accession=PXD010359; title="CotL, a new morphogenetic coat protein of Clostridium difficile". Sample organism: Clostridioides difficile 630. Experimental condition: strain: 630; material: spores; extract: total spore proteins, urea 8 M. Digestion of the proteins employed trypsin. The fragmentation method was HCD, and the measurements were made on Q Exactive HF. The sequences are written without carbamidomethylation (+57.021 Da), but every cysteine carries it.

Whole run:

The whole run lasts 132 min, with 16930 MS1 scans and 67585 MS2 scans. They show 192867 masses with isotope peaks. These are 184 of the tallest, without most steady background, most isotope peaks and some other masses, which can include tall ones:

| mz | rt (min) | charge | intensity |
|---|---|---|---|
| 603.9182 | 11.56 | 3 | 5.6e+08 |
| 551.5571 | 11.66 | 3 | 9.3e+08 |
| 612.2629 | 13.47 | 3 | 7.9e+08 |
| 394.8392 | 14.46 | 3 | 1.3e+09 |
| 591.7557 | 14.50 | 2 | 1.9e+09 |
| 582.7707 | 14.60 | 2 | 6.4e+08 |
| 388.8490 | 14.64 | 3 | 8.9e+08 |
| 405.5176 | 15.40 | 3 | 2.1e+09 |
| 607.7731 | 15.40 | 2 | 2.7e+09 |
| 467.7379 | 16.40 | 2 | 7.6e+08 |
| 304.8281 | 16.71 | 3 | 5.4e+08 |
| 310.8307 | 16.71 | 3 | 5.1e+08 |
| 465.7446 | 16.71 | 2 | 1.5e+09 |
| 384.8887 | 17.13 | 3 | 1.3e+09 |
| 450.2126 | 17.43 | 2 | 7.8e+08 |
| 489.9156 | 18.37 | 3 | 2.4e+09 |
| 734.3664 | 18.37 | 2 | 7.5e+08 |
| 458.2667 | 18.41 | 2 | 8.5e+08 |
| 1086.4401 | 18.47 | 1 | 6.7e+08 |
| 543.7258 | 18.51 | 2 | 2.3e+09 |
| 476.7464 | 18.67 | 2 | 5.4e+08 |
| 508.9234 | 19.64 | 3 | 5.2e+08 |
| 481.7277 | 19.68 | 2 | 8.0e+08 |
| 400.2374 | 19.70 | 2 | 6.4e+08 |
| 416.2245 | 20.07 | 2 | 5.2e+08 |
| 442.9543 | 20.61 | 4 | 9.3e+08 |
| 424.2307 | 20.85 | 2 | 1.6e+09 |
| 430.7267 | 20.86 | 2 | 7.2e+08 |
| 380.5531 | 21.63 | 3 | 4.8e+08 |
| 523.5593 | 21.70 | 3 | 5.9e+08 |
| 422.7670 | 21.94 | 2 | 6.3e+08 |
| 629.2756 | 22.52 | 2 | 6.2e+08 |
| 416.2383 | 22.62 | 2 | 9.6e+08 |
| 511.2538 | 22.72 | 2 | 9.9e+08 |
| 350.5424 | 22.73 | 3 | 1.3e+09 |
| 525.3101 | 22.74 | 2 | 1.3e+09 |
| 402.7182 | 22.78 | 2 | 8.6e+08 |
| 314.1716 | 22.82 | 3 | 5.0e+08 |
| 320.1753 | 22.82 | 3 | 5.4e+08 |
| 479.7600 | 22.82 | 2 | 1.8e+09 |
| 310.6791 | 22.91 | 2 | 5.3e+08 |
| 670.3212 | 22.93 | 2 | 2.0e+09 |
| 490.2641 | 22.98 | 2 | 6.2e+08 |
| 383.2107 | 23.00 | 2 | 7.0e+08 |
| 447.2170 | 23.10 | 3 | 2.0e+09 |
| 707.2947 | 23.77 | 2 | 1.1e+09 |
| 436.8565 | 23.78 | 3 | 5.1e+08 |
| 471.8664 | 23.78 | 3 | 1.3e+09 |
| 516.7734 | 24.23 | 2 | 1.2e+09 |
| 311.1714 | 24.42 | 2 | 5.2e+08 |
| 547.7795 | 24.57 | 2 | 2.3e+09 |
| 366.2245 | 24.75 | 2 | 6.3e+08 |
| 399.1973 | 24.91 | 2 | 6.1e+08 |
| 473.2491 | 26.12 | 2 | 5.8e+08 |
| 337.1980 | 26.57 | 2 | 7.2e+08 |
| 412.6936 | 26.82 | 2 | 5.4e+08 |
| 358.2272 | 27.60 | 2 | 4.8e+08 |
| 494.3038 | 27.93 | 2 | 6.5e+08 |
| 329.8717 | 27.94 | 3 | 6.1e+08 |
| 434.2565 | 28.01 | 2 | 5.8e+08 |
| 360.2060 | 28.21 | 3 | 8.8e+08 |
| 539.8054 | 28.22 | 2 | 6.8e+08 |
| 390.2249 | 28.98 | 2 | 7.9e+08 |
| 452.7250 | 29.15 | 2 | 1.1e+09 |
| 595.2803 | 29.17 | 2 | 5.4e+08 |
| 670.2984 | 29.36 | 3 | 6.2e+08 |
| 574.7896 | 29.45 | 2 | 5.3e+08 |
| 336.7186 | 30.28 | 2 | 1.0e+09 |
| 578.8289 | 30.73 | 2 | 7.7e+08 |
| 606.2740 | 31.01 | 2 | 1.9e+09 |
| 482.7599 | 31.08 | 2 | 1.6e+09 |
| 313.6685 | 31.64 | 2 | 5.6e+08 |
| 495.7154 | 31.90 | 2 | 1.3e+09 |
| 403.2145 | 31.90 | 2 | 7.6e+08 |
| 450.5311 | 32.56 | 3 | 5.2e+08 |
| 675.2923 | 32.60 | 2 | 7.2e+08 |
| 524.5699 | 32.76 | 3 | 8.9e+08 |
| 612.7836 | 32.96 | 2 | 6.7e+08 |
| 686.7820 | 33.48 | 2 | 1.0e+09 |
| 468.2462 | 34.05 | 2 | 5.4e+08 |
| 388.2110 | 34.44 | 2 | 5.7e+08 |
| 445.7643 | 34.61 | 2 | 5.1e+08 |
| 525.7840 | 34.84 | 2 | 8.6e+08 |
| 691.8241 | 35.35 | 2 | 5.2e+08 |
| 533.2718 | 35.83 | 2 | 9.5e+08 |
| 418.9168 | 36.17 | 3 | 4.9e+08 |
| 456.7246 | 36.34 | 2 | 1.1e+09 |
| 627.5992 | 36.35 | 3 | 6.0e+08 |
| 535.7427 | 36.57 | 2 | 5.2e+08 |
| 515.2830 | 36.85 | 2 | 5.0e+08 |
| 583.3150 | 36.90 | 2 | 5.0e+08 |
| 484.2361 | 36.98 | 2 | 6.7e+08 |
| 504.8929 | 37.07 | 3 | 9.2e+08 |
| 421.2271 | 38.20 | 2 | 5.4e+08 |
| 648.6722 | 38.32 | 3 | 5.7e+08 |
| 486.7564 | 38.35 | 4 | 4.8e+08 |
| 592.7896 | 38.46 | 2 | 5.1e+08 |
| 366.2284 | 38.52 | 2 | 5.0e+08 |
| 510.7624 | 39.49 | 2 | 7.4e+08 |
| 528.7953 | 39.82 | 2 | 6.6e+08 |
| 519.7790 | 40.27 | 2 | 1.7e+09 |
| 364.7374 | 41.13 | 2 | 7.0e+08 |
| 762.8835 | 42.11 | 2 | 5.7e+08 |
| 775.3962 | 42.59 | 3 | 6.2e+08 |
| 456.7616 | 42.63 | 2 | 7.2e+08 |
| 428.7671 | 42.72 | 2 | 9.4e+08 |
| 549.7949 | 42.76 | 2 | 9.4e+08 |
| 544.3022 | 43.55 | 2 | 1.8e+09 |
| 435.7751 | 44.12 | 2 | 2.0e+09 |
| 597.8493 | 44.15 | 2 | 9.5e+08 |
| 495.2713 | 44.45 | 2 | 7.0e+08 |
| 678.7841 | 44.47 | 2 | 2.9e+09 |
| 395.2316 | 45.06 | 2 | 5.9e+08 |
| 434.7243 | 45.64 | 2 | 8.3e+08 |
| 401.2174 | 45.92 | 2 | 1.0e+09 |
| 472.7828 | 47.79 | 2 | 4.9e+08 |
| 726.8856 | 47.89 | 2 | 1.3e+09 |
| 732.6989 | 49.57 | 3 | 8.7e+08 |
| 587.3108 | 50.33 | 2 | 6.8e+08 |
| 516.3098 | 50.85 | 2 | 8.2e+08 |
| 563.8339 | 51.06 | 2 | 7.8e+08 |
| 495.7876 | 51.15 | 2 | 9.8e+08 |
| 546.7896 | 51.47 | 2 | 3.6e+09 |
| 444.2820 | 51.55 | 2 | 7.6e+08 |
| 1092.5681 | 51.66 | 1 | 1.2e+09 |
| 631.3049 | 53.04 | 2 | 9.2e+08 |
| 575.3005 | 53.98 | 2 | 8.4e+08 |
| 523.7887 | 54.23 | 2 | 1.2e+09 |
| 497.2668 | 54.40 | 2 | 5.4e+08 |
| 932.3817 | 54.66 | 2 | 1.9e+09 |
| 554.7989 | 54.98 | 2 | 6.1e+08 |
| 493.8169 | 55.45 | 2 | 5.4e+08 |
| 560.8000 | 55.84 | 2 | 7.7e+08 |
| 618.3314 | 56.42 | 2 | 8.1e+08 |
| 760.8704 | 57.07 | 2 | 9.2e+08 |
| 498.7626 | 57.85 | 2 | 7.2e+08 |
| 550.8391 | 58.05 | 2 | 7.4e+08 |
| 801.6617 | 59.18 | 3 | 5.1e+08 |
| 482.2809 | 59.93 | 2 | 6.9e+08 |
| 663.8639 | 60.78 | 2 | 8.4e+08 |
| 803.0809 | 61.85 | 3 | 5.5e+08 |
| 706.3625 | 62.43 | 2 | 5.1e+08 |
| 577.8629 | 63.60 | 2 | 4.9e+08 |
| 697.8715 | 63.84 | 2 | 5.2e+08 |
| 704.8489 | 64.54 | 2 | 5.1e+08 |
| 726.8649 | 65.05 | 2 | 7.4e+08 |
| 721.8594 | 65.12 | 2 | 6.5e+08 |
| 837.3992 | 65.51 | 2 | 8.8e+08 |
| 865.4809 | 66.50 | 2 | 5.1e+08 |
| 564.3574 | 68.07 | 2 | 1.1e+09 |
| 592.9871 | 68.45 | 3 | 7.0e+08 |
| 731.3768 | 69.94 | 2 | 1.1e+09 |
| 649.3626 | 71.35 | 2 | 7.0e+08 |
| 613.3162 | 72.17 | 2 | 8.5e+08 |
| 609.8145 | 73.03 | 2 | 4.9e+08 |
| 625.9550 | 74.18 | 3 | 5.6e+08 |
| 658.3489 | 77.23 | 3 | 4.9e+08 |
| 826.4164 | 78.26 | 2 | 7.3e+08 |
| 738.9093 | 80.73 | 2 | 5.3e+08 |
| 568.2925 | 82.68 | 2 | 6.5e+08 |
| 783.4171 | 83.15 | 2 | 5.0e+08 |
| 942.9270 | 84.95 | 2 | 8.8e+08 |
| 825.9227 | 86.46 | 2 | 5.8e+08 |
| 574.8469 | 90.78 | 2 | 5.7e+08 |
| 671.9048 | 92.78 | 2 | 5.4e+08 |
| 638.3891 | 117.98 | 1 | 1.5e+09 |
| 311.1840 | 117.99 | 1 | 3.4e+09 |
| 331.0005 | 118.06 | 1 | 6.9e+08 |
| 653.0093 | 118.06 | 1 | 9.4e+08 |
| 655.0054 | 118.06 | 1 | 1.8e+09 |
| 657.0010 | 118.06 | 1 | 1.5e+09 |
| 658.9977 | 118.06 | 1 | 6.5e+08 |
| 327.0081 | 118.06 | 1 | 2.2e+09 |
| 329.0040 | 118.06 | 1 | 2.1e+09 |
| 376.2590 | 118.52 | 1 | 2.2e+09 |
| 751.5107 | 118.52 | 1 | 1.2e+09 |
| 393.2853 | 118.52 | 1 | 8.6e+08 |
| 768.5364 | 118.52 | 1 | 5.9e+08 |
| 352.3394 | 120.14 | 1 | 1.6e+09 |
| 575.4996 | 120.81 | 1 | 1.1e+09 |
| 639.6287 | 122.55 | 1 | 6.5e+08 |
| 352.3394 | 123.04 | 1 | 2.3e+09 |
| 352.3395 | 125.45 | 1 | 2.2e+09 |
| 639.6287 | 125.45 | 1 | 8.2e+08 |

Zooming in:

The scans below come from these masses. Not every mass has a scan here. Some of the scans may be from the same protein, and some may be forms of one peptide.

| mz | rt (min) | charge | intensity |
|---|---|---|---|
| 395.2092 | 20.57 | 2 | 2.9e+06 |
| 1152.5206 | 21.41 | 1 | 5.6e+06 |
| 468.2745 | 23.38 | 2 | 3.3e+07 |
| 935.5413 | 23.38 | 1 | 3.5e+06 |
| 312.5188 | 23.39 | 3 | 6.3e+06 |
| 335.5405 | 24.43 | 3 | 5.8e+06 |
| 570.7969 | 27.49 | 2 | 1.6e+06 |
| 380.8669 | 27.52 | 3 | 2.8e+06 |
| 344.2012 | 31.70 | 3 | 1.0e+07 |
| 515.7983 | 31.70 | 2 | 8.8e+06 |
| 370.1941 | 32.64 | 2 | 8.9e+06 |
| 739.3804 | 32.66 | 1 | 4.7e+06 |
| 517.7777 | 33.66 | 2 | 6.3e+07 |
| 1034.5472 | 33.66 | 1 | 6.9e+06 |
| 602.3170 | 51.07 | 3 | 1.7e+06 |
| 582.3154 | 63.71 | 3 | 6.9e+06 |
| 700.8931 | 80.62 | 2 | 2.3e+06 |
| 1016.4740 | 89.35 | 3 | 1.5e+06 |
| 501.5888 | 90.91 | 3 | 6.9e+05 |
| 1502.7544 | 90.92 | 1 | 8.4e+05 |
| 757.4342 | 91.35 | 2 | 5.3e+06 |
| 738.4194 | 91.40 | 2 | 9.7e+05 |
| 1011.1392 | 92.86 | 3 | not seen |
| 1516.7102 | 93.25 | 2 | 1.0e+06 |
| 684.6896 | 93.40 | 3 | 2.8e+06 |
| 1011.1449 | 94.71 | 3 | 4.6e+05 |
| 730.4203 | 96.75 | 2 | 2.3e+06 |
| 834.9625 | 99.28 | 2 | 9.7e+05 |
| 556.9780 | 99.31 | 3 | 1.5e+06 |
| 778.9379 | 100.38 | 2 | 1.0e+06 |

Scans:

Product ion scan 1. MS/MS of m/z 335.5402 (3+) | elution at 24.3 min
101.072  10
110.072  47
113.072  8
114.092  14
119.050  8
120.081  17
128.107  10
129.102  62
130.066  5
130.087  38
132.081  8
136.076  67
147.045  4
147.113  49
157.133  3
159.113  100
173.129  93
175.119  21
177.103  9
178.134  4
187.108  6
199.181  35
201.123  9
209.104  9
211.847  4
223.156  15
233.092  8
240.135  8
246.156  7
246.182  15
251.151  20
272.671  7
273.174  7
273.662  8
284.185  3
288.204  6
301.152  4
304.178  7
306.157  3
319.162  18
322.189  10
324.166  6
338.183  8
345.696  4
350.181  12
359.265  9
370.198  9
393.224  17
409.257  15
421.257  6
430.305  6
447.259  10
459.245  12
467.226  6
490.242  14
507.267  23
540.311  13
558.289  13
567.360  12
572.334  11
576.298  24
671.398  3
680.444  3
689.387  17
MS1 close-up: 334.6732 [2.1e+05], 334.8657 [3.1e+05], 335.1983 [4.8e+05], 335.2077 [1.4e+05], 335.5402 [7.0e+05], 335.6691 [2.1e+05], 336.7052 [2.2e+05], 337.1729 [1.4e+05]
Annotated peaks: {"imm(H)": 110.072, "y1-H2O": 129.102, "y1-NH3": 130.087, "y1": 147.113, "a2": 159.113, "b2": 187.108, "y2": 246.182, "y7^3": 273.174, "y5^2": 284.185, "b3-H2O": 306.157, "int. LHA": 322.189, "b3": 324.166, "y3": 359.265, "y7^2": 409.257, "int. HALV": 421.257, "y4": 430.305, "int. HLHA": 459.245, "y5": 567.360, "y6": 680.444}
Potential peptides:
#1 SVHLHALVK as its M+1 isotope | firm
Source protein: DNA-directed RNA polymerase subunit beta' (rpoC, Q18CF3)

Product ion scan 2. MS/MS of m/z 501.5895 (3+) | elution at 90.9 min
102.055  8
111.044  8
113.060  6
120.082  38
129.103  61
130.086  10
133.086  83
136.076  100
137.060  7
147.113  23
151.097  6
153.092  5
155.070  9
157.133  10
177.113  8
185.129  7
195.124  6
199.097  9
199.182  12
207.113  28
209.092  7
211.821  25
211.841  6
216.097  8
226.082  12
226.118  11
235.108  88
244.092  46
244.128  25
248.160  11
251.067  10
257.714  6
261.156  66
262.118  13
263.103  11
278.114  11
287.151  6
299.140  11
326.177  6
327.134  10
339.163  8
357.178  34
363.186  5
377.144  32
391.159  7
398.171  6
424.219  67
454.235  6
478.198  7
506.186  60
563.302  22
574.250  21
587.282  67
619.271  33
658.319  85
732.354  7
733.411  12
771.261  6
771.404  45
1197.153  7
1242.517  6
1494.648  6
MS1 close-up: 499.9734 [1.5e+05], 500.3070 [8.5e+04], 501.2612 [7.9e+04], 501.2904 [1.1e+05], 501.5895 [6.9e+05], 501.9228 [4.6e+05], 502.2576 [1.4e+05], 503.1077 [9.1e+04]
Annotated peaks: {"imm(E)": 102.055, "imm(F)": 120.082, "y1-H2O": 129.103, "y1-NH3": 130.086, "imm(Y)": 136.076, "y1": 147.113, "int. LA-CO": 157.133, "int. LA": 185.129, "int. NE-CO": 216.097, "int. NE-H2O": 226.082, "a2": 235.108, "int. NE": 244.092, "y2-NH3": 244.128, "y2": 261.156, "int. FN": 262.118, "b2": 263.103, "int. YN": 278.114, "int. YY-CO": 299.140, "int. YY": 327.134, "int. NEL-H2O": 339.163, "int. NEL": 357.178, "b3": 377.144, "int. FNE": 391.159, "int. AYY": 398.171, "y3": 424.219, "b4": 506.186, "y4": 587.282, "b5": 619.271, "y5": 658.319, "b6": 732.354, "y6": 771.404}
Potential peptides:
#1 DFNELLLAYYNK | firm
Source protein: DNA-directed RNA polymerase subunit beta' (rpoC, Q18CF3)

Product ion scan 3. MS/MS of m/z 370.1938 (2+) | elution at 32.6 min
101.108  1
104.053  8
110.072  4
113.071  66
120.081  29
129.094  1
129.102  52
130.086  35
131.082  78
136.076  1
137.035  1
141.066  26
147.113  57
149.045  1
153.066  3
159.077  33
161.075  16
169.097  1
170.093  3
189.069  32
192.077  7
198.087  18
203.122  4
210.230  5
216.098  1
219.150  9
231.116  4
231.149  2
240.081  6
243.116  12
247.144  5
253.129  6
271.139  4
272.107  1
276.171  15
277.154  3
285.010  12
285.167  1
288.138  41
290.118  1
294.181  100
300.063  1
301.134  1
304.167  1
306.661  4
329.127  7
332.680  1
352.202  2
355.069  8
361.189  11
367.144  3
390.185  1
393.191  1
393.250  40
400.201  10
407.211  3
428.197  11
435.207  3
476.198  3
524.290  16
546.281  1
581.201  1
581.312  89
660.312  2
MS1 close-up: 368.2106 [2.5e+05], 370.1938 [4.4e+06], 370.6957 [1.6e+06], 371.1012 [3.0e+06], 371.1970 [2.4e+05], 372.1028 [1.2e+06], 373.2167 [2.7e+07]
Annotated peaks: {"imm(K)": 101.108, "imm(M)": 104.053, "imm(F)": 120.081, "y1-H2O": 129.102, "y1-NH3": 130.086, "a2": 131.082, "b2-H2O": 141.066, "y1": 147.113, "b2": 159.077, "int. GM-CO": 161.075, "int. GM": 189.069, "b3-H2O": 198.087, "int. MV-CO": 203.122, "b3": 216.098, "int. VF-CO": 219.150, "int. MV": 231.116, "int. VF": 247.144, "int. TGM-H2O": 272.107, "y2-H2O": 276.171, "y2-NH3": 277.154, "int. GMV": 288.138, "int. TGM": 290.118, "y2": 294.181, "b4-H2O": 329.127, "y6-H2O^2": 332.680, "p-H2O^2": 361.189, "y3": 393.250, "b5-H2O": 428.197, "int. GMVF": 435.207, "y4": 524.290, "y5": 581.312}
Potential peptides:
#1 GTGMVFK | firm
Source protein: DNA-directed RNA polymerase subunit beta' (rpoC, Q18CF3)

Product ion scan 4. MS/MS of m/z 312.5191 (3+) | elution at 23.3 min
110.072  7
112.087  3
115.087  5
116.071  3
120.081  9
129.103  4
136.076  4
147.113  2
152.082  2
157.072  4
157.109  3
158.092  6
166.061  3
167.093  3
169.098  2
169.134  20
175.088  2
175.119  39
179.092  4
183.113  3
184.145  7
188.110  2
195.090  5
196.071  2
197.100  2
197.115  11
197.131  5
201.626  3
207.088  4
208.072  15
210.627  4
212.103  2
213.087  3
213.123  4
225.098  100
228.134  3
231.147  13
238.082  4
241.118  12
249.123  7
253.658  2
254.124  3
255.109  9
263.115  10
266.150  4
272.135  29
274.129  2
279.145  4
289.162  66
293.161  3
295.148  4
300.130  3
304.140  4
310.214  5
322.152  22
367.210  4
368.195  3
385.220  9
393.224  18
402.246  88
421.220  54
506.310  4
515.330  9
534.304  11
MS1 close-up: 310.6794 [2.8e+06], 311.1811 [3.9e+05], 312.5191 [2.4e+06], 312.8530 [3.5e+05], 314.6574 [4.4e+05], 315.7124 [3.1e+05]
Annotated peaks: {"imm(H)": 110.072, "imm(R-NH3)": 112.087, "y1-H2O": 157.109, "y1-NH3": 158.092, "int. PV-CO": 169.134, "y1": 175.119, "int. PV": 197.131, "y3^2": 201.626, "b2-H2O": 207.088, "b2": 225.098, "int. LN": 228.134, "y2-NH3": 272.135, "y2": 289.162, "b3-H2O": 304.140, "int. PVL": 310.214, "b3": 322.152, "y3-NH3": 385.220, "a4": 393.224, "y3": 402.246, "b4": 421.220, "a5": 506.310, "y4": 515.330, "b5": 534.304}
Potential peptides:
#1 SHPVLLNR | firm
Source protein: DNA-directed RNA polymerase subunit beta' (rpoC, Q18CF3)

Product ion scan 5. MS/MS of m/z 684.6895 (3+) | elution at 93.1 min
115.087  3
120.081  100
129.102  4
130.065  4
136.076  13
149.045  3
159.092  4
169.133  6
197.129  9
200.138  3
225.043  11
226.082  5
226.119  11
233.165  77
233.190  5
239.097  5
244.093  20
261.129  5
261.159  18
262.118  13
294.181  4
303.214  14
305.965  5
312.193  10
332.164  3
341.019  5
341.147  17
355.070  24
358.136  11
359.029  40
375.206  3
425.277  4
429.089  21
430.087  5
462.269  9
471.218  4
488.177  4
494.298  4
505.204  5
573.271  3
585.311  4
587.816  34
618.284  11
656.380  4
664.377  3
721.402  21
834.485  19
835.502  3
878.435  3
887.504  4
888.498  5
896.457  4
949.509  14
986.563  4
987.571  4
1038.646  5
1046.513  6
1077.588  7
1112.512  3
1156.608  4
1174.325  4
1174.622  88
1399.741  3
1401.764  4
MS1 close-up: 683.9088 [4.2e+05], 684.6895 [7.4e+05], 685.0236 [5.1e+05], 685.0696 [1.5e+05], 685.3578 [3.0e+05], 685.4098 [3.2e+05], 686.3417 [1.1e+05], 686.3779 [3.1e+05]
Annotated peaks: {"imm(F)": 120.081, "y1-H2O": 129.102, "int. NE-H2O": 226.082, "int. PQ": 226.119, "a2": 233.165, "int. NE": 244.093, "b2": 261.159, "int. FN": 262.118, "y2": 303.214, "int. PQD": 341.147, "int. NEN": 358.136, "int. IFN": 375.206, "int. NENI": 471.218, "int. FNEN": 505.204, "y10^2": 587.816, "y5": 664.377, "y6": 721.402, "y7": 834.485, "b7": 878.435, "y15^2": 896.457, "y8": 949.509, "y10-H2O": 1156.608, "y10": 1174.622, "y12": 1401.764}
Potential peptides:
#1 FIFNENIPQDLGFVDRK | firm
Source protein: DNA-directed RNA polymerase subunit beta' (rpoC, Q18CF3)

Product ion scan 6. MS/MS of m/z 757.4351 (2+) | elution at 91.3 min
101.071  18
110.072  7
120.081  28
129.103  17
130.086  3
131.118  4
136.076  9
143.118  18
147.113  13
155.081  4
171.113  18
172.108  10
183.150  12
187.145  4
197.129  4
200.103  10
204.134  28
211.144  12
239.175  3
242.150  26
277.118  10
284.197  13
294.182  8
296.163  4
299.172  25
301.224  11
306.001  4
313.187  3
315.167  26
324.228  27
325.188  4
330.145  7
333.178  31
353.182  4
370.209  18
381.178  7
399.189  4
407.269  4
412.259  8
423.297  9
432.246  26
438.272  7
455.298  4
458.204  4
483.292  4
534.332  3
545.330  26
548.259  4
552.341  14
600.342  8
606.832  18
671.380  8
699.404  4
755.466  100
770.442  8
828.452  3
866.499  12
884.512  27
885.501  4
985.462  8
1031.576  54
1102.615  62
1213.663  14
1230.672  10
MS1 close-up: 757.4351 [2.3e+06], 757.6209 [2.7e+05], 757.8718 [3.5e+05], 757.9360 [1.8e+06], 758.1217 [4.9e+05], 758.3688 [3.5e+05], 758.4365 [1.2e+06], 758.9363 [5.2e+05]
Annotated peaks: {"imm(Q)": 101.071, "imm(F)": 120.081, "y1-H2O": 129.103, "y1-NH3": 130.086, "a2": 143.118, "y1": 147.113, "b2": 171.113, "int. QA-CO": 172.108, "int. PI-CO": 183.150, "int. QA": 200.103, "y2": 204.134, "int. PI": 211.144, "int. IQ": 242.150, "int. FE": 277.118, "b3": 284.197, "int. GIQ": 299.172, "int. IQA": 313.187, "y3-H2O": 315.167, "int. PIL": 324.228, "y3": 333.178, "int. GIQA": 370.209, "b4": 412.259, "int. PILV": 423.297, "y4": 432.246, "a5": 455.298, "b5": 483.292, "y5": 545.330, "int. PILVE": 552.341, "y11-H2O^2": 606.832, "y7": 755.466, "y8-H2O": 866.499, "y8": 884.512, "y9": 1031.576, "y10": 1102.615, "y11-NH3": 1213.663, "y11": 1230.672}
Potential peptides:
#1 LGIQAFEPILVEGK | firm
Source protein: DNA-directed RNA polymerase subunit beta' (rpoC, Q18CF3)

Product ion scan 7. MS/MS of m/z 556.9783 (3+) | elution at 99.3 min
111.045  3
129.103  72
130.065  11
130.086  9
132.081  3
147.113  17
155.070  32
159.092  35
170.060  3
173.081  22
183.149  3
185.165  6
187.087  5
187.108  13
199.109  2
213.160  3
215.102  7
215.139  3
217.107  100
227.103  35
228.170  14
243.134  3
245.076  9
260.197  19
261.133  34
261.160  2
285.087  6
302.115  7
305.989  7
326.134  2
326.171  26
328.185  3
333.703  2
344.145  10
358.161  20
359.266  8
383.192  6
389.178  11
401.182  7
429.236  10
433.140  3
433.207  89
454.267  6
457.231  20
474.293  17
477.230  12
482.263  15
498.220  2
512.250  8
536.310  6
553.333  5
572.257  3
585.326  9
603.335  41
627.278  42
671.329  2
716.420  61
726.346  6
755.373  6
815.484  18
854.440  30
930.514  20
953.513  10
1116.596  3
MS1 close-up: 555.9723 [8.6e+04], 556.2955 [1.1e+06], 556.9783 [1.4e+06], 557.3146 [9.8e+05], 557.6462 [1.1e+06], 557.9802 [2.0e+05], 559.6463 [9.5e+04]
Annotated peaks: {"y1-H2O": 129.103, "y1-NH3": 130.086, "y1": 147.113, "imm(W)": 159.092, "b2": 228.170, "y2": 260.197, "int. EDV-H2O": 326.134, "int. PEV": 326.171, "int. DVL": 328.185, "int. EDV": 344.145, "int. LED": 358.161, "y3": 359.266, "int. VWD": 401.182, "b4": 454.267, "int. DVLE": 457.231, "y4": 474.293, "int. PEVW": 512.250, "b5-NH3": 536.310, "b5": 553.333, "y5-H2O": 585.326, "y5": 603.335, "int. PEVWD": 627.278, "y6": 716.420, "int. PEVWDV": 726.346, "y7": 815.484, "b7": 854.440, "y8": 930.514, "b8": 953.513, "y9": 1116.596}
Potential peptides:
#1 VKPEVWDVLEDVIK | firm
Source protein: DNA-directed RNA polymerase subunit beta' (rpoC, Q18CF3)

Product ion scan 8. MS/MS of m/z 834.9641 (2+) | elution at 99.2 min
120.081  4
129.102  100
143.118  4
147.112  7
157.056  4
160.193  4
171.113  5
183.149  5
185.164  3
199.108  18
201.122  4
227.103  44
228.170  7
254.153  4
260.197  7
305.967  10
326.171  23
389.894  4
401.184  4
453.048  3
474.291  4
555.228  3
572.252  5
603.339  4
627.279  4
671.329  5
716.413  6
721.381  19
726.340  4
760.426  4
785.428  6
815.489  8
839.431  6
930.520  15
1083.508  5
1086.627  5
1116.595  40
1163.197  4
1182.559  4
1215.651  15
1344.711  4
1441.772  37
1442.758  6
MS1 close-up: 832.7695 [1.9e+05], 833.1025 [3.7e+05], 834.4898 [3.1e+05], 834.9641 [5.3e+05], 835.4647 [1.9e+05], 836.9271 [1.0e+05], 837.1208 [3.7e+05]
Same neutral mass as scan 7, at another charge and at about the same time. Recurring here: that scan's y1, y2, y4, y5, y6, y7, y8 and y9.
Annotated peaks: {"y1-H2O": 129.102, "y1": 147.112, "b2": 228.170, "y2": 260.197, "int. PEV": 326.171, "int. VWD": 401.184, "y4": 474.291, "y5": 603.339, "int. PEVWD": 627.279, "y6": 716.413, "y12^2": 721.381, "int. PEVWDV": 726.340, "y13^2": 785.428, "y7": 815.489, "y8": 930.520, "y9": 1116.595, "y10": 1215.651, "y11": 1344.711, "y12": 1441.772}
Potential peptides:
#1 VKPEVWDVLEDVIK | firm
Source protein: DNA-directed RNA polymerase subunit beta' (rpoC, Q18CF3)

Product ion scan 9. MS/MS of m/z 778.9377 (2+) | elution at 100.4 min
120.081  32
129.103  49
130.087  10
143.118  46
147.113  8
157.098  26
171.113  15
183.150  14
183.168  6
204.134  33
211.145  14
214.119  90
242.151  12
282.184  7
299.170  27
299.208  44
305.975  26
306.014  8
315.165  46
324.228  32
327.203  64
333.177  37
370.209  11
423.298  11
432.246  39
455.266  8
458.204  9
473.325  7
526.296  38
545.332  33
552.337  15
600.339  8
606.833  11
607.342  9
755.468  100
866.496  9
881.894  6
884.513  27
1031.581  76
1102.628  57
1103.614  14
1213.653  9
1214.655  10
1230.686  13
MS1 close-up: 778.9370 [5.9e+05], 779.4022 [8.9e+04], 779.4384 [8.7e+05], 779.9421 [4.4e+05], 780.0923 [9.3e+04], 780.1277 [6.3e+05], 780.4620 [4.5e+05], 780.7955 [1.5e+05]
Relative to scan 6, the neutral mass is about 43.01 Da heavier. The peaks in common include scan 6's y3, y4, y5, y7, y8, y9, y10 and y11. Shifted by that mass: that scan's b2 to 214.119, b3 to 327.203, b4 to 455.266, b5 to 526.296.
Annotated peaks: {"imm(F)": 120.081, "a1": 129.103, "y1-NH3": 130.087, "int. GI-CO": 143.118, "y1": 147.113, "b1": 157.098, "int. GI": 171.113, "int. PI-CO": 183.150, "y2": 204.134, "int. PI": 211.145, "b2": 214.119, "int. IQ": 242.151, "int. GIQ": 299.170, "a3": 299.208, "y3-H2O": 315.165, "int. PIL": 324.228, "b3": 327.203, "y3": 333.177, "int. GIQA": 370.209, "int. PILV": 423.298, "y4": 432.246, "b4": 455.266, "b5": 526.296, "y5": 545.332, "int. PILVE": 552.337, "y11-H2O^2": 606.833, "y7": 755.468, "y8-H2O": 866.496, "y8": 884.513, "y9": 1031.581, "y10": 1102.628, "y11-NH3": 1213.653, "y11-NH3 13C": 1214.655, "y11": 1230.686}
Potential peptides:
#1 [+43.0058]-LGIQAFEPILVEGK | good
Source protein: DNA-directed RNA polymerase subunit beta' (rpoC, Q18CF3)

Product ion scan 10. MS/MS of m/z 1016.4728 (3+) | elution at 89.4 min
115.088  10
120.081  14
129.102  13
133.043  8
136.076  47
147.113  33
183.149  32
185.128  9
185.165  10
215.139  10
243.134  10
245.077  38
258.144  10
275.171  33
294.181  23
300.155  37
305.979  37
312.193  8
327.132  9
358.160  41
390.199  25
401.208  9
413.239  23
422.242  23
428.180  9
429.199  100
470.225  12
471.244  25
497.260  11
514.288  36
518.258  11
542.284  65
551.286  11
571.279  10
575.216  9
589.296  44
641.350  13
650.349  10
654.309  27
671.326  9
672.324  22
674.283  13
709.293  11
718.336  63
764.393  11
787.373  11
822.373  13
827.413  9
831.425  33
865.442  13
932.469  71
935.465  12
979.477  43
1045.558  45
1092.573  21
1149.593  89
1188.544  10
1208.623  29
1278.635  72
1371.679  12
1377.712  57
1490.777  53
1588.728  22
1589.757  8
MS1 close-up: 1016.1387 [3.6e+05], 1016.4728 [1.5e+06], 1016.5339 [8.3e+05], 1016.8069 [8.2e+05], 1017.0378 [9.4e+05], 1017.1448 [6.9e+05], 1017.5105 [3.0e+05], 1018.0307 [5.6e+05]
Annotated peaks: {"y1-H2O": 129.102, "imm(C(cam))": 133.043, "imm(Y)": 136.076, "y1": 147.113, "y3-NH3": 258.144, "y3": 275.171, "int. PIT-H2O": 294.181, "int. TTP": 300.155, "int. PIT": 312.193, "y4": 390.199, "int. PITT": 413.239, "int. PSQD": 428.180, "b5": 470.225, "y5": 518.258, "b6": 571.279, "int. PSQDM[+15.9949]": 575.216, "y6": 589.296, "b7-H2O": 654.309, "b7": 672.324, "int. PSQDM[+15.9949]V": 674.283, "y7": 718.336, "y8": 831.425, "y9": 932.469, "y10": 1045.558, "y11": 1208.623, "y12": 1371.679, "y14": 1588.728}
Potential peptides:
#1 DGSPITTPSQDM[+15.9949]VLGCYYLTIEAQDGAK as its M+1 isotope | firm
Source protein: DNA-directed RNA polymerase subunit beta' (rpoC, Q18CF3)

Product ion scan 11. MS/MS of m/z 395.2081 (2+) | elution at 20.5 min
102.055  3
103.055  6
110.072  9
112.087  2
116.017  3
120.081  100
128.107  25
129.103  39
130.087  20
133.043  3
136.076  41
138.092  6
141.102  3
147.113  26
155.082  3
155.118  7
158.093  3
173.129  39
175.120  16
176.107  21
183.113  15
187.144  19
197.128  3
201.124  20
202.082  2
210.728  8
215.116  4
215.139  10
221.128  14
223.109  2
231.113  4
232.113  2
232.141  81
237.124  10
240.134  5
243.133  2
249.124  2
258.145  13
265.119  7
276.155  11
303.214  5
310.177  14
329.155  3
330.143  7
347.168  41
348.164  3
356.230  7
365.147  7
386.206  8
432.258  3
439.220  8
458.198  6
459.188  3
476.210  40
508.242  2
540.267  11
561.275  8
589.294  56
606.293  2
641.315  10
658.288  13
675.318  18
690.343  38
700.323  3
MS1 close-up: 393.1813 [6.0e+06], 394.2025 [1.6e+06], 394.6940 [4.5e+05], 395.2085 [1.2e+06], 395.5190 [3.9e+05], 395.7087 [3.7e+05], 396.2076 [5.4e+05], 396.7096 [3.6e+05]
Annotated peaks: {"imm(E)": 102.055, "imm(R-NH3)": 112.087, "y1-NH3": 158.093, "a2": 173.129, "y1": 175.120, "b2-H2O": 183.113, "int. TL-CO": 187.144, "int. TL-H2O": 197.128, "b2": 201.124, "y2-NH3": 215.116, "int. TL": 215.139, "y2": 232.141, "int. LE": 243.133, "y3-H2O": 329.155, "y3-NH3": 330.143, "y3": 347.168, "p-H2O^2": 386.206, "y4-H2O": 458.198, "y4-NH3": 459.188, "y4": 476.210, "b5-H2O": 540.267, "y5": 589.294, "y6": 690.343}
Potential peptides:
#1 VTLEDGR | firm
Source protein: DNA-directed RNA polymerase subunit beta' (rpoC, Q18CF3)

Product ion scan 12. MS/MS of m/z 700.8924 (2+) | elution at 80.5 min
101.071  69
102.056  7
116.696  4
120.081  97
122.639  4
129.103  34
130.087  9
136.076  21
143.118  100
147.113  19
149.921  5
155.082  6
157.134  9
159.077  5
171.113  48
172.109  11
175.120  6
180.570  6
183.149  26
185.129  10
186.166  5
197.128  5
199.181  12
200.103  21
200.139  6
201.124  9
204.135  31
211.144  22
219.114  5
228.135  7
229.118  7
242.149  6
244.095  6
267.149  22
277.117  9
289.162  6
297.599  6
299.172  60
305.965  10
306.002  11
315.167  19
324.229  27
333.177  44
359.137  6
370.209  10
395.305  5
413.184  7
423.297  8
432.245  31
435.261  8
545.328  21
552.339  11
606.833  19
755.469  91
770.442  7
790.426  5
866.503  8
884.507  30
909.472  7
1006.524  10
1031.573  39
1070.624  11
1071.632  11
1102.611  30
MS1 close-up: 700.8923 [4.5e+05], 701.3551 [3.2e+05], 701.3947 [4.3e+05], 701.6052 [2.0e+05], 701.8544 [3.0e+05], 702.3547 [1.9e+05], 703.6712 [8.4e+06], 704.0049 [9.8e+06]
Against scan 6, this peptide measures about 113.09 Da lighter. Shared peaks include that scan's y2, y3, y4, y5, y7, y8, y9 and y10. Moved by the same mass: that scan's b3 to 171.113 (b2 here), b4 to 299.172 (b3 here), b5 to 370.209 (b4 here).
Annotated peaks: {"imm(Q)": 101.071, "imm(E)": 102.056, "imm(F)": 120.081, "y1-H2O": 129.103, "y1-NH3": 130.087, "a2": 143.118, "y1": 147.113, "b2": 171.113, "int. QA-CO": 172.109, "int. PI-CO": 183.149, "int. QA": 200.103, "int. VE-CO": 201.124, "y2": 204.135, "int. PI": 211.144, "int. AF": 219.114, "int. VE": 229.118, "int. IQ": 242.149, "int. FE": 277.117, "b3": 299.172, "y3-H2O": 315.167, "int. PIL": 324.229, "y3": 333.177, "b4": 370.209, "int. PILV": 423.297, "y4": 432.245, "y5": 545.328, "int. PILVE": 552.339, "y11-H2O^2": 606.833, "y7": 755.469, "y8-H2O": 866.503, "y8": 884.507, "y9": 1031.573, "y10": 1102.611}
Potential peptides:
#1 GIQAFEPILVEGK | firm
Source protein: DNA-directed RNA polymerase subunit beta' (rpoC, Q18CF3)

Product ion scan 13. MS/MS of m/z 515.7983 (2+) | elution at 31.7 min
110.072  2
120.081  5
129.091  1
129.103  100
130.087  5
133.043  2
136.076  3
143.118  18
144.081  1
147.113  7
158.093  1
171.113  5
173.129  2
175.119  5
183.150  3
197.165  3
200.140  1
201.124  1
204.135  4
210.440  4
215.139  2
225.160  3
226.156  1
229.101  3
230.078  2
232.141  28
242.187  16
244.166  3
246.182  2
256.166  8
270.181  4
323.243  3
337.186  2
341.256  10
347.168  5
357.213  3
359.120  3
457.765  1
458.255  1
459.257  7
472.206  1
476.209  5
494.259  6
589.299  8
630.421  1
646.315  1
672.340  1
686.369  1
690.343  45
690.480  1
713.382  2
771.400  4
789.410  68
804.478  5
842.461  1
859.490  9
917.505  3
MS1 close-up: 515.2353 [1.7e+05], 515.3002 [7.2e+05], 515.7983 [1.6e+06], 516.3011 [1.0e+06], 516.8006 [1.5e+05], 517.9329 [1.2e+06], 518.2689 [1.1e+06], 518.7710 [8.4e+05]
Against scan 11, the neutral mass is about 241.18 Da heavier. Recurring here: scan 11's y1, y2, y3, y4, y5 and y6.
Annotated peaks: {"y1-NH3": 158.093, "int. VT-CO": 173.129, "y1": 175.119, "int. VT": 201.124, "int. TL": 215.139, "b2-NH3": 225.160, "y2": 232.141, "b2": 242.187, "b3-H2O": 323.243, "b3": 341.256, "y3": 347.168, "y8^2": 459.257, "y4": 476.209, "y5": 589.299, "y6": 690.343, "y7-H2O": 771.400, "y7": 789.410, "y8": 917.505}
Potential peptides:
#1 LKVTLEDGR | firm
Source protein: DNA-directed RNA polymerase subunit beta' (rpoC, Q18CF3)

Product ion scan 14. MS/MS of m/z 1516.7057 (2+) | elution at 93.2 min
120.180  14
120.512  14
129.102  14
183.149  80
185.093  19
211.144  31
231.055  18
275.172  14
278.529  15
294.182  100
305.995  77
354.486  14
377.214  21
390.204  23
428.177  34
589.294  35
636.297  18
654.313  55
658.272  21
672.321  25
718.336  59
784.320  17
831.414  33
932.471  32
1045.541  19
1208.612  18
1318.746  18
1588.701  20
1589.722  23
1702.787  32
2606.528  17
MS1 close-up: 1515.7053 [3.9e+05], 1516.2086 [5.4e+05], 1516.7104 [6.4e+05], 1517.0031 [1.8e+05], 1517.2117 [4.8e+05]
Annotated peaks: {"y1-H2O": 129.102, "y3": 275.172, "y4": 390.204, "int. PSQD": 428.177, "y6": 589.294, "b7-H2O": 654.313, "b7": 672.321, "y7": 718.336, "y8": 831.414, "y9": 932.471, "y10": 1045.541, "y11": 1208.612, "y14": 1588.701}
Potential peptides:
#1 DGSPITTPSQDMVLGCYYLTIEAQDGAK as its M+2 isotope | good
#2 DGSPITTPSQ[+0.9840]DMVLGCYYLTIEAQDGAK as its M+1 isotope | speculative
The 1 Da shift has two readings: isotope or deamidation.
Source protein: DNA-directed RNA polymerase subunit beta' (rpoC, Q18CF3)

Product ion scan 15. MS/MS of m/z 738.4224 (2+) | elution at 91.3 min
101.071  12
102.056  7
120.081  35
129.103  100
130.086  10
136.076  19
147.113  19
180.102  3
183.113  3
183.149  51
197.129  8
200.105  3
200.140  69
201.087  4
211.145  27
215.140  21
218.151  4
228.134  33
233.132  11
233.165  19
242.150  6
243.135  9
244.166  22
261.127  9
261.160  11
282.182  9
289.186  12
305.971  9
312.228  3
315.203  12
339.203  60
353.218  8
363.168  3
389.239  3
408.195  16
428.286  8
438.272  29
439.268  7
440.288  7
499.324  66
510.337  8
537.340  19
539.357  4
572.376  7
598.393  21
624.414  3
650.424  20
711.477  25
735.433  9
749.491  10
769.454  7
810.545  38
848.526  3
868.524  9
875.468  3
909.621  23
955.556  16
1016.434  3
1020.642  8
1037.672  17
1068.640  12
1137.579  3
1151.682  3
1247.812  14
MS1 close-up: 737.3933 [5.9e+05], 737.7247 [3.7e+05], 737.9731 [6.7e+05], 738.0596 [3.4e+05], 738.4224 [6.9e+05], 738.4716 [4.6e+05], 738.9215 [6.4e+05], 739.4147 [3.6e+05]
Annotated peaks: {"imm(F)": 120.081, "y1-H2O": 129.103, "y1-NH3": 130.086, "y1": 147.113, "a2": 233.165, "y2": 244.166, "b2": 261.160, "y3": 315.203, "b3": 408.195, "y4": 428.286, "y7": 769.454, "y8": 868.524, "y9": 955.556, "y10": 1068.640, "y11-CH4SO": 1151.682}
Potential peptides:
#1 FLM[+15.9949]LSVNNILAPK | good
Source protein: DNA-directed RNA polymerase subunit beta' (rpoC, Q18CF3)

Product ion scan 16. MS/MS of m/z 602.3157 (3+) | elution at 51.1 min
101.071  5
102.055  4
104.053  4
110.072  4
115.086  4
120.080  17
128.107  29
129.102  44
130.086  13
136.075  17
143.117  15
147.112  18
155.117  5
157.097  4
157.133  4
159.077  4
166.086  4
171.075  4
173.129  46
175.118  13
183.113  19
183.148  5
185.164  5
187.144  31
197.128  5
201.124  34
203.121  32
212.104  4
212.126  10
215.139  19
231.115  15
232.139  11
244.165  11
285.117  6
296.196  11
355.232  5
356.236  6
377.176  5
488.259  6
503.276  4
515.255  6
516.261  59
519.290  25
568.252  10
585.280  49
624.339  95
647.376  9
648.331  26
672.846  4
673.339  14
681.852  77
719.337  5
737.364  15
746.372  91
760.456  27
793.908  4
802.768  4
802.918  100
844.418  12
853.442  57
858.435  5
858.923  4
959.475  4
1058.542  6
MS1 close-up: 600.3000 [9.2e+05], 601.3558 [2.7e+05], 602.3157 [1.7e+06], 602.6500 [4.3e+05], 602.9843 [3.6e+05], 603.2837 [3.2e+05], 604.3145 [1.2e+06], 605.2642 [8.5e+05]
Against scan 11, this peptide measures about 1015.52 Da heavier. Shared peaks include that scan's b2, y1 and y2.
Annotated peaks: {"imm(E)": 102.055, "int. VG-CO": 129.102, "int. VG": 157.097, "a2": 173.129, "y1": 175.118, "b2-H2O": 183.113, "int. TL-CO": 187.144, "int. TL-H2O": 197.128, "b2": 201.124, "int. TL": 215.139, "y2": 232.139, "b3-H2O": 296.196, "y5": 519.290, "y12^2": 624.339, "y6": 648.331, "y13-H2O^2": 672.846, "y13-NH3^2": 673.339, "y13^2": 681.852, "y14-H2O^2": 737.364, "y14^2": 746.372, "y15-H2O^2": 793.908, "y15^2": 802.918, "y16-H2O^2": 844.418, "y16^2": 853.442, "b8": 858.435, "b10": 1058.542}
Potential peptides:
#1 VTLEDGRSSLVESTVGR | firm
Source protein: DNA-directed RNA polymerase subunit beta' (rpoC, Q18CF3)

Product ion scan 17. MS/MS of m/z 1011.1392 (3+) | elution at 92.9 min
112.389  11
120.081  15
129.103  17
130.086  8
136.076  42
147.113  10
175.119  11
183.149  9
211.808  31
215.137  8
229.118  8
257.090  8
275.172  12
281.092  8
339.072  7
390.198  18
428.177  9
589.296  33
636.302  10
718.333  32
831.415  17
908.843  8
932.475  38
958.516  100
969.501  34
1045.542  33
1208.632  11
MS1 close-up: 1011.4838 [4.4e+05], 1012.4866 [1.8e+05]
Annotated peaks: {"y1-H2O": 129.103, "y1-NH3": 130.086, "imm(Y)": 136.076, "y1": 147.113, "int. IT": 215.137, "y3": 275.172, "y4": 390.198, "int. PSQD": 428.177, "y6": 589.296, "y7": 718.333, "y8": 831.415, "y9": 932.475, "y10": 1045.542, "y11": 1208.632}
Potential peptides:
#1 DGSPITTPSQDMVLGCYYLTIEAQDGAK as its M+1 isotope | good
Source protein: DNA-directed RNA polymerase subunit beta' (rpoC, Q18CF3)

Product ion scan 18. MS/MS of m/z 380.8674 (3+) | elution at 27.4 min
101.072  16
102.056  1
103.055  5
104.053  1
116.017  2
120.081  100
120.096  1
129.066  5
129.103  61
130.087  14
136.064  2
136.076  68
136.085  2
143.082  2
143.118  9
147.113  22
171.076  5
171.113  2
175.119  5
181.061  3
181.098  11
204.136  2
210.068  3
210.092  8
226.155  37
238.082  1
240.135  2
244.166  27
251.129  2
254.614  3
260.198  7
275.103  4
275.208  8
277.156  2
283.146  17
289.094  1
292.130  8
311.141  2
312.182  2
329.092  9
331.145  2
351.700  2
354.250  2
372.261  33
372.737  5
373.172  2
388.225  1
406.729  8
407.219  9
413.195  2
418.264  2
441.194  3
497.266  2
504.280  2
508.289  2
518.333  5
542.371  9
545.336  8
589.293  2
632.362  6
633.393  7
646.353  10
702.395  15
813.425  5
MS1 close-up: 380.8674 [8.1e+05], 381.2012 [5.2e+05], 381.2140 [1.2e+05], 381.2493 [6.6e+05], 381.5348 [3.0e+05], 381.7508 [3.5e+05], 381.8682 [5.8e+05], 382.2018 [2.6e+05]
Annotated peaks: {"imm(Q)": 101.072, "imm(F)": 120.081, "y1-H2O": 129.103, "y1-NH3": 130.087, "imm(Y)": 136.076, "int. GL-CO": 143.118, "y1": 147.113, "int. GL": 171.113, "int. PK": 226.155, "y2": 275.208, "a2": 283.146, "int. YQ": 292.130, "b2": 311.141, "int. CGL": 331.145, "y6^2": 351.700, "y3-H2O": 354.250, "y3": 372.261, "y7-NH3^2": 407.219, "y8^2": 497.266, "y5": 542.371, "y6": 702.395, "y7-NH3": 813.425}
Potential peptides:
#1 FYQCGLPKK | firm
Source protein: DNA-directed RNA polymerase subunit beta' (rpoC, Q18CF3)

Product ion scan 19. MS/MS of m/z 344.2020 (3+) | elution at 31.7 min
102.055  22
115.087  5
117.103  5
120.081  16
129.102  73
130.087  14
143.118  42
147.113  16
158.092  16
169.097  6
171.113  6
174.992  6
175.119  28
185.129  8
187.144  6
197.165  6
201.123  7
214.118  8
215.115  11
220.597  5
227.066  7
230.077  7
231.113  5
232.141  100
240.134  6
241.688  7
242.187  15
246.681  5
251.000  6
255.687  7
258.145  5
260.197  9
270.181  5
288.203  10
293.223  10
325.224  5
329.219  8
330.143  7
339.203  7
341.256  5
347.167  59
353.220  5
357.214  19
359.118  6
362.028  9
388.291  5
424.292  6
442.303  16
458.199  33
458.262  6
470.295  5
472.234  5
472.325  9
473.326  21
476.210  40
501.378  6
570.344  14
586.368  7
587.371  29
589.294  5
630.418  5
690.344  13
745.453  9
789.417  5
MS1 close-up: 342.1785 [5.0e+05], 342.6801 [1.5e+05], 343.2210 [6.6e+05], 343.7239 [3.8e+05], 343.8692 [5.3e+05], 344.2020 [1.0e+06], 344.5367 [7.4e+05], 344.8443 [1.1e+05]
The same neutral mass as scan 13, at another charge and at about the same time. Recurring here: that scan's b3, y1, y2, y3, y4, y5, y6 and y7.
Annotated peaks: {"imm(E)": 102.055, "y1-NH3": 158.092, "y1": 175.119, "int. VT": 201.123, "y2-NH3": 215.115, "y2": 232.141, "b2": 242.187, "int. KVT": 329.219, "y3-NH3": 330.143, "b3": 341.256, "y3": 347.167, "b4-H2O": 424.292, "b4": 442.303, "y4-H2O": 458.199, "y4": 476.210, "y5": 589.294, "y6": 690.344, "y7": 789.417}
Potential peptides:
#1 LKVTLEDGR | firm
Source protein: DNA-directed RNA polymerase subunit beta' (rpoC, Q18CF3)

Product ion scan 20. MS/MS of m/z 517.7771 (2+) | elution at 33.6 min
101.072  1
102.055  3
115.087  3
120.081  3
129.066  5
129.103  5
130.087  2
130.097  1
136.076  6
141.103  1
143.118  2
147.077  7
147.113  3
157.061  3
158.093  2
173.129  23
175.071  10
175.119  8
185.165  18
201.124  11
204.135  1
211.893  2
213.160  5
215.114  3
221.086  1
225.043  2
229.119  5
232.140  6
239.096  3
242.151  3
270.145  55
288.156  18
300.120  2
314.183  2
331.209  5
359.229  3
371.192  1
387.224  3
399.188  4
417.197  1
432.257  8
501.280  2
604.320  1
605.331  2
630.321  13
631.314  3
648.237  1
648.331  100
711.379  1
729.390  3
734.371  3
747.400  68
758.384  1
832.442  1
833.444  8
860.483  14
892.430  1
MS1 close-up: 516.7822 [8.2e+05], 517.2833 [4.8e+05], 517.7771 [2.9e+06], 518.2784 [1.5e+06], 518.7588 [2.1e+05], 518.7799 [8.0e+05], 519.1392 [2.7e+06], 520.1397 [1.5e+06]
Compared with scan 16, this peptide measures about 770.39 Da lighter. Shared peaks include that scan's y1, y2 and y6. Shifted by that mass: scan 16's b10 to 288.156 (b3 here).
Annotated peaks: {"imm(E)": 102.055, "a2": 147.077, "b2-H2O": 157.061, "y1-NH3": 158.093, "int. SL-CO": 173.129, "b2": 175.071, "y1": 175.119, "int. LV-CO": 185.165, "int. SL": 201.124, "int. LV": 213.160, "y2-NH3": 215.114, "int. VE": 229.119, "y2": 232.140, "b3-H2O": 270.145, "b3": 288.156, "y3-NH3": 314.183, "y3": 331.209, "a4": 359.229, "b4": 387.224, "int. VEST": 417.197, "y4": 432.257, "y5-H2O": 501.280, "y6-H2O": 630.321, "y6": 648.331, "y7-H2O": 729.390, "y7": 747.400, "y8": 860.483}
Potential peptides:
#1 SSLVESTVGR | firm
Source protein: DNA-directed RNA polymerase subunit beta' (rpoC, Q18CF3)

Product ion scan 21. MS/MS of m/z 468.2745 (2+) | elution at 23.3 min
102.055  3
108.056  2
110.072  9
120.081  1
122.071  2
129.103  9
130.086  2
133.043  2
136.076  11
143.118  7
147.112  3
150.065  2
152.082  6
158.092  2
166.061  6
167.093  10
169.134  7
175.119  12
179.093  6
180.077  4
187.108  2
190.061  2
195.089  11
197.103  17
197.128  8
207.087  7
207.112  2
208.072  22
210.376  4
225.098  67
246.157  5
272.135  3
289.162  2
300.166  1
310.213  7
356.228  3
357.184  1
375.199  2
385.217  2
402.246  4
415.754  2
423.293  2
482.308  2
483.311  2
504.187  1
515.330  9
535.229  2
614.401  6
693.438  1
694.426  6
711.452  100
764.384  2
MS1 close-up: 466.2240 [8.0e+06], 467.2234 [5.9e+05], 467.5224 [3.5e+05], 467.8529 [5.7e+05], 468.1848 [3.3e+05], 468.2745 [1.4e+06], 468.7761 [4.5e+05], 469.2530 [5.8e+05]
Same neutral mass as scan 4, in a different charge state and at about the same time. Shared peaks include scan 4's b2, y1, y2, y3 and y4.
Annotated peaks: {"imm(H)": 110.072, "y1-NH3": 158.092, "int. PV-CO": 169.134, "y1": 175.119, "a2": 197.103, "int. PV": 197.128, "b2-H2O": 207.087, "b2": 225.098, "y2-NH3": 272.135, "y2": 289.162, "int. PVL": 310.213, "y6^2": 356.228, "y3-NH3": 385.217, "y3": 402.246, "int. PVLL": 423.293, "y4": 515.330, "y5": 614.401, "y6-NH3": 694.426, "y6": 711.452}
Potential peptides:
#1 SHPVLLNR | firm
Source protein: DNA-directed RNA polymerase subunit beta' (rpoC, Q18CF3)

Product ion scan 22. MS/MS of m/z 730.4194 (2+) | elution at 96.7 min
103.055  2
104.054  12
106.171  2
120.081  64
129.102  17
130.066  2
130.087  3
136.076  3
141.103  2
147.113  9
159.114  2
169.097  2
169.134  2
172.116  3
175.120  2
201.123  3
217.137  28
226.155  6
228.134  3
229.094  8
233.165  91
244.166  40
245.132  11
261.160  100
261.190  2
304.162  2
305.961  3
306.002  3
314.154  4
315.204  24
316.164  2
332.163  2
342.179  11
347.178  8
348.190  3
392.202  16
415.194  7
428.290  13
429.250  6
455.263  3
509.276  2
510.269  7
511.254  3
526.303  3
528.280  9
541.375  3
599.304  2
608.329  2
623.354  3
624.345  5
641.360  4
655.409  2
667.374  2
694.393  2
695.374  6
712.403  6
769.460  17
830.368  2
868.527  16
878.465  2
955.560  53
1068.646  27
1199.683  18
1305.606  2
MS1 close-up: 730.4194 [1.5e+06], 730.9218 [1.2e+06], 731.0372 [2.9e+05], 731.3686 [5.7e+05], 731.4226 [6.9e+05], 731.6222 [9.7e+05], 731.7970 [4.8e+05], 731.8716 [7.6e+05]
Compared with scan 15, the neutral mass is about 16.01 Da lighter. The peaks in common include that scan's y1, y2, y3, y4, y7, y8, y9 and y10.
Annotated peaks: {"imm(M)": 104.054, "imm(F)": 120.081, "y1-H2O": 129.102, "y1-NH3": 130.087, "int. AP-CO": 141.103, "y1": 147.113, "int. AP": 169.097, "int. LS": 201.123, "int. LM-CO": 217.137, "y2-H2O": 226.155, "int. NI": 228.134, "int. NN": 229.094, "a2": 233.165, "y2": 244.166, "int. LM": 245.132, "b2": 261.160, "int. MLS-H2O": 314.154, "y3": 315.204, "int. MLS": 332.163, "int. NNI": 342.179, "b3": 392.202, "int. SVNN": 415.194, "y4": 428.290, "int. NNIL": 455.263, "y5": 541.375, "y6": 655.409, "y7": 769.460, "y8": 868.527, "y9": 955.560, "y10": 1068.646, "y11": 1199.683}
Potential peptides:
#1 FLMLSVNNILAPK | firm
Source protein: DNA-directed RNA polymerase subunit beta' (rpoC, Q18CF3)

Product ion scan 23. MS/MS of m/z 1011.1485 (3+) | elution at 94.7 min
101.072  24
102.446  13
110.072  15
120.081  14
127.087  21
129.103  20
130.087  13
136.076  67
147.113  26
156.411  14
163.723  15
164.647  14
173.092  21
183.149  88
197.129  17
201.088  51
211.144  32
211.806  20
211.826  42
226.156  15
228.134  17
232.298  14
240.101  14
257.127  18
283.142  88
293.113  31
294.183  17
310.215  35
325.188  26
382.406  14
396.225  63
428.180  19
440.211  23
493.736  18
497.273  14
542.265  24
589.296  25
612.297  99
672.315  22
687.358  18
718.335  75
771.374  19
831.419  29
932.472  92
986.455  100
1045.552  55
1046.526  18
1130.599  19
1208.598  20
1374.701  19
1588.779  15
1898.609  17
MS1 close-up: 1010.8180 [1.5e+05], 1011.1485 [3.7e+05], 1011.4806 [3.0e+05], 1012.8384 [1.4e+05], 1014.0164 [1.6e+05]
Annotated peaks: {"imm(Q)": 101.072, "y1-H2O": 129.103, "y1-NH3": 130.087, "imm(Y)": 136.076, "y1": 147.113, "int. PSQD": 428.180, "y6": 589.296, "b7": 672.315, "y7": 718.335, "y8": 831.419, "y9": 932.472, "y10": 1045.552, "y11": 1208.598}
Potential peptides:
#1 DGSPITTPSQDMVLGCYYLTIEAQDGAK as its M+1 isotope | good
Source protein: DNA-directed RNA polymerase subunit beta' (rpoC, Q18CF3)

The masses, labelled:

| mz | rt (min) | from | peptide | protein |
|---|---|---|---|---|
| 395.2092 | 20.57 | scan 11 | VTLEDGR | rpoC |
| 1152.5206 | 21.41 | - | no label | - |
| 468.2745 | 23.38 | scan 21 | SHPVLLNR | rpoC |
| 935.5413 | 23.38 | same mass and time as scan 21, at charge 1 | SHPVLLNR | rpoC |
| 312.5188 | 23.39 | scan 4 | SHPVLLNR | rpoC |
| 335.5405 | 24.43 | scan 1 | SVHLHALVK as its M+1 isotope | rpoC |
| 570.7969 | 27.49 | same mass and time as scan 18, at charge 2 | FYQCGLPKK | rpoC |
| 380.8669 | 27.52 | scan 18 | FYQCGLPKK | rpoC |
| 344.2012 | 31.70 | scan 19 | LKVTLEDGR | rpoC |
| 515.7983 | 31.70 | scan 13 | LKVTLEDGR | rpoC |
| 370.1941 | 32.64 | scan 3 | GTGMVFK | rpoC |
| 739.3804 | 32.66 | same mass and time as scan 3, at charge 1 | GTGMVFK | rpoC |
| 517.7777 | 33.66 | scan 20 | SSLVESTVGR | rpoC |
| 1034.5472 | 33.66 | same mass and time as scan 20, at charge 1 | SSLVESTVGR | rpoC |
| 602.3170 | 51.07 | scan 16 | VTLEDGRSSLVESTVGR | rpoC |
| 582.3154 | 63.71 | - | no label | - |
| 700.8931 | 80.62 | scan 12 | GIQAFEPILVEGK | rpoC |
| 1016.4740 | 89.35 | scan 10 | DGSPITTPSQDM[+15.9949]VLGCYYLTIEAQDGAK as its M+1 isotope | rpoC |
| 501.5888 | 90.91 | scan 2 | DFNELLLAYYNK | rpoC |
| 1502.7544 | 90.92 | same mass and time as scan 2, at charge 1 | DFNELLLAYYNK | rpoC |
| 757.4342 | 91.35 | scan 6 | LGIQAFEPILVEGK | rpoC |
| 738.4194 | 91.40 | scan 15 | FLM[+15.9949]LSVNNILAPK | rpoC |
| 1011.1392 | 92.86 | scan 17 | DGSPITTPSQDMVLGCYYLTIEAQDGAK as its M+1 isotope | rpoC |
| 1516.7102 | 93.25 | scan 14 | DGSPITTPSQDMVLGCYYLTIEAQDGAK as its M+2 isotope | rpoC |
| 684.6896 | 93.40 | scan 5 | FIFNENIPQDLGFVDRK | rpoC |
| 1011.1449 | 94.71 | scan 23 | DGSPITTPSQDMVLGCYYLTIEAQDGAK as its M+1 isotope | rpoC |
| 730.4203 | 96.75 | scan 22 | FLMLSVNNILAPK | rpoC |
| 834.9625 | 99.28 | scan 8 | VKPEVWDVLEDVIK | rpoC |
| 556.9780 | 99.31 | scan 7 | VKPEVWDVLEDVIK | rpoC |
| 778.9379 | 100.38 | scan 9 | [+43.0058]-LGIQAFEPILVEGK | rpoC |

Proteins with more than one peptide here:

- Scans 1, 2, 3, 4, 5, 6, 7, 8, 9, 10, 11, 12, 13, 14, 15, 16, 17, 18, 19, 20, 21, 22 and 23: 15 peptides of DNA-directed RNA polymerase subunit beta' (rpoC, Q18CF3). These scans cover residues 352-360, 393-414, 421-434 and 471-575 of its 1161 residues.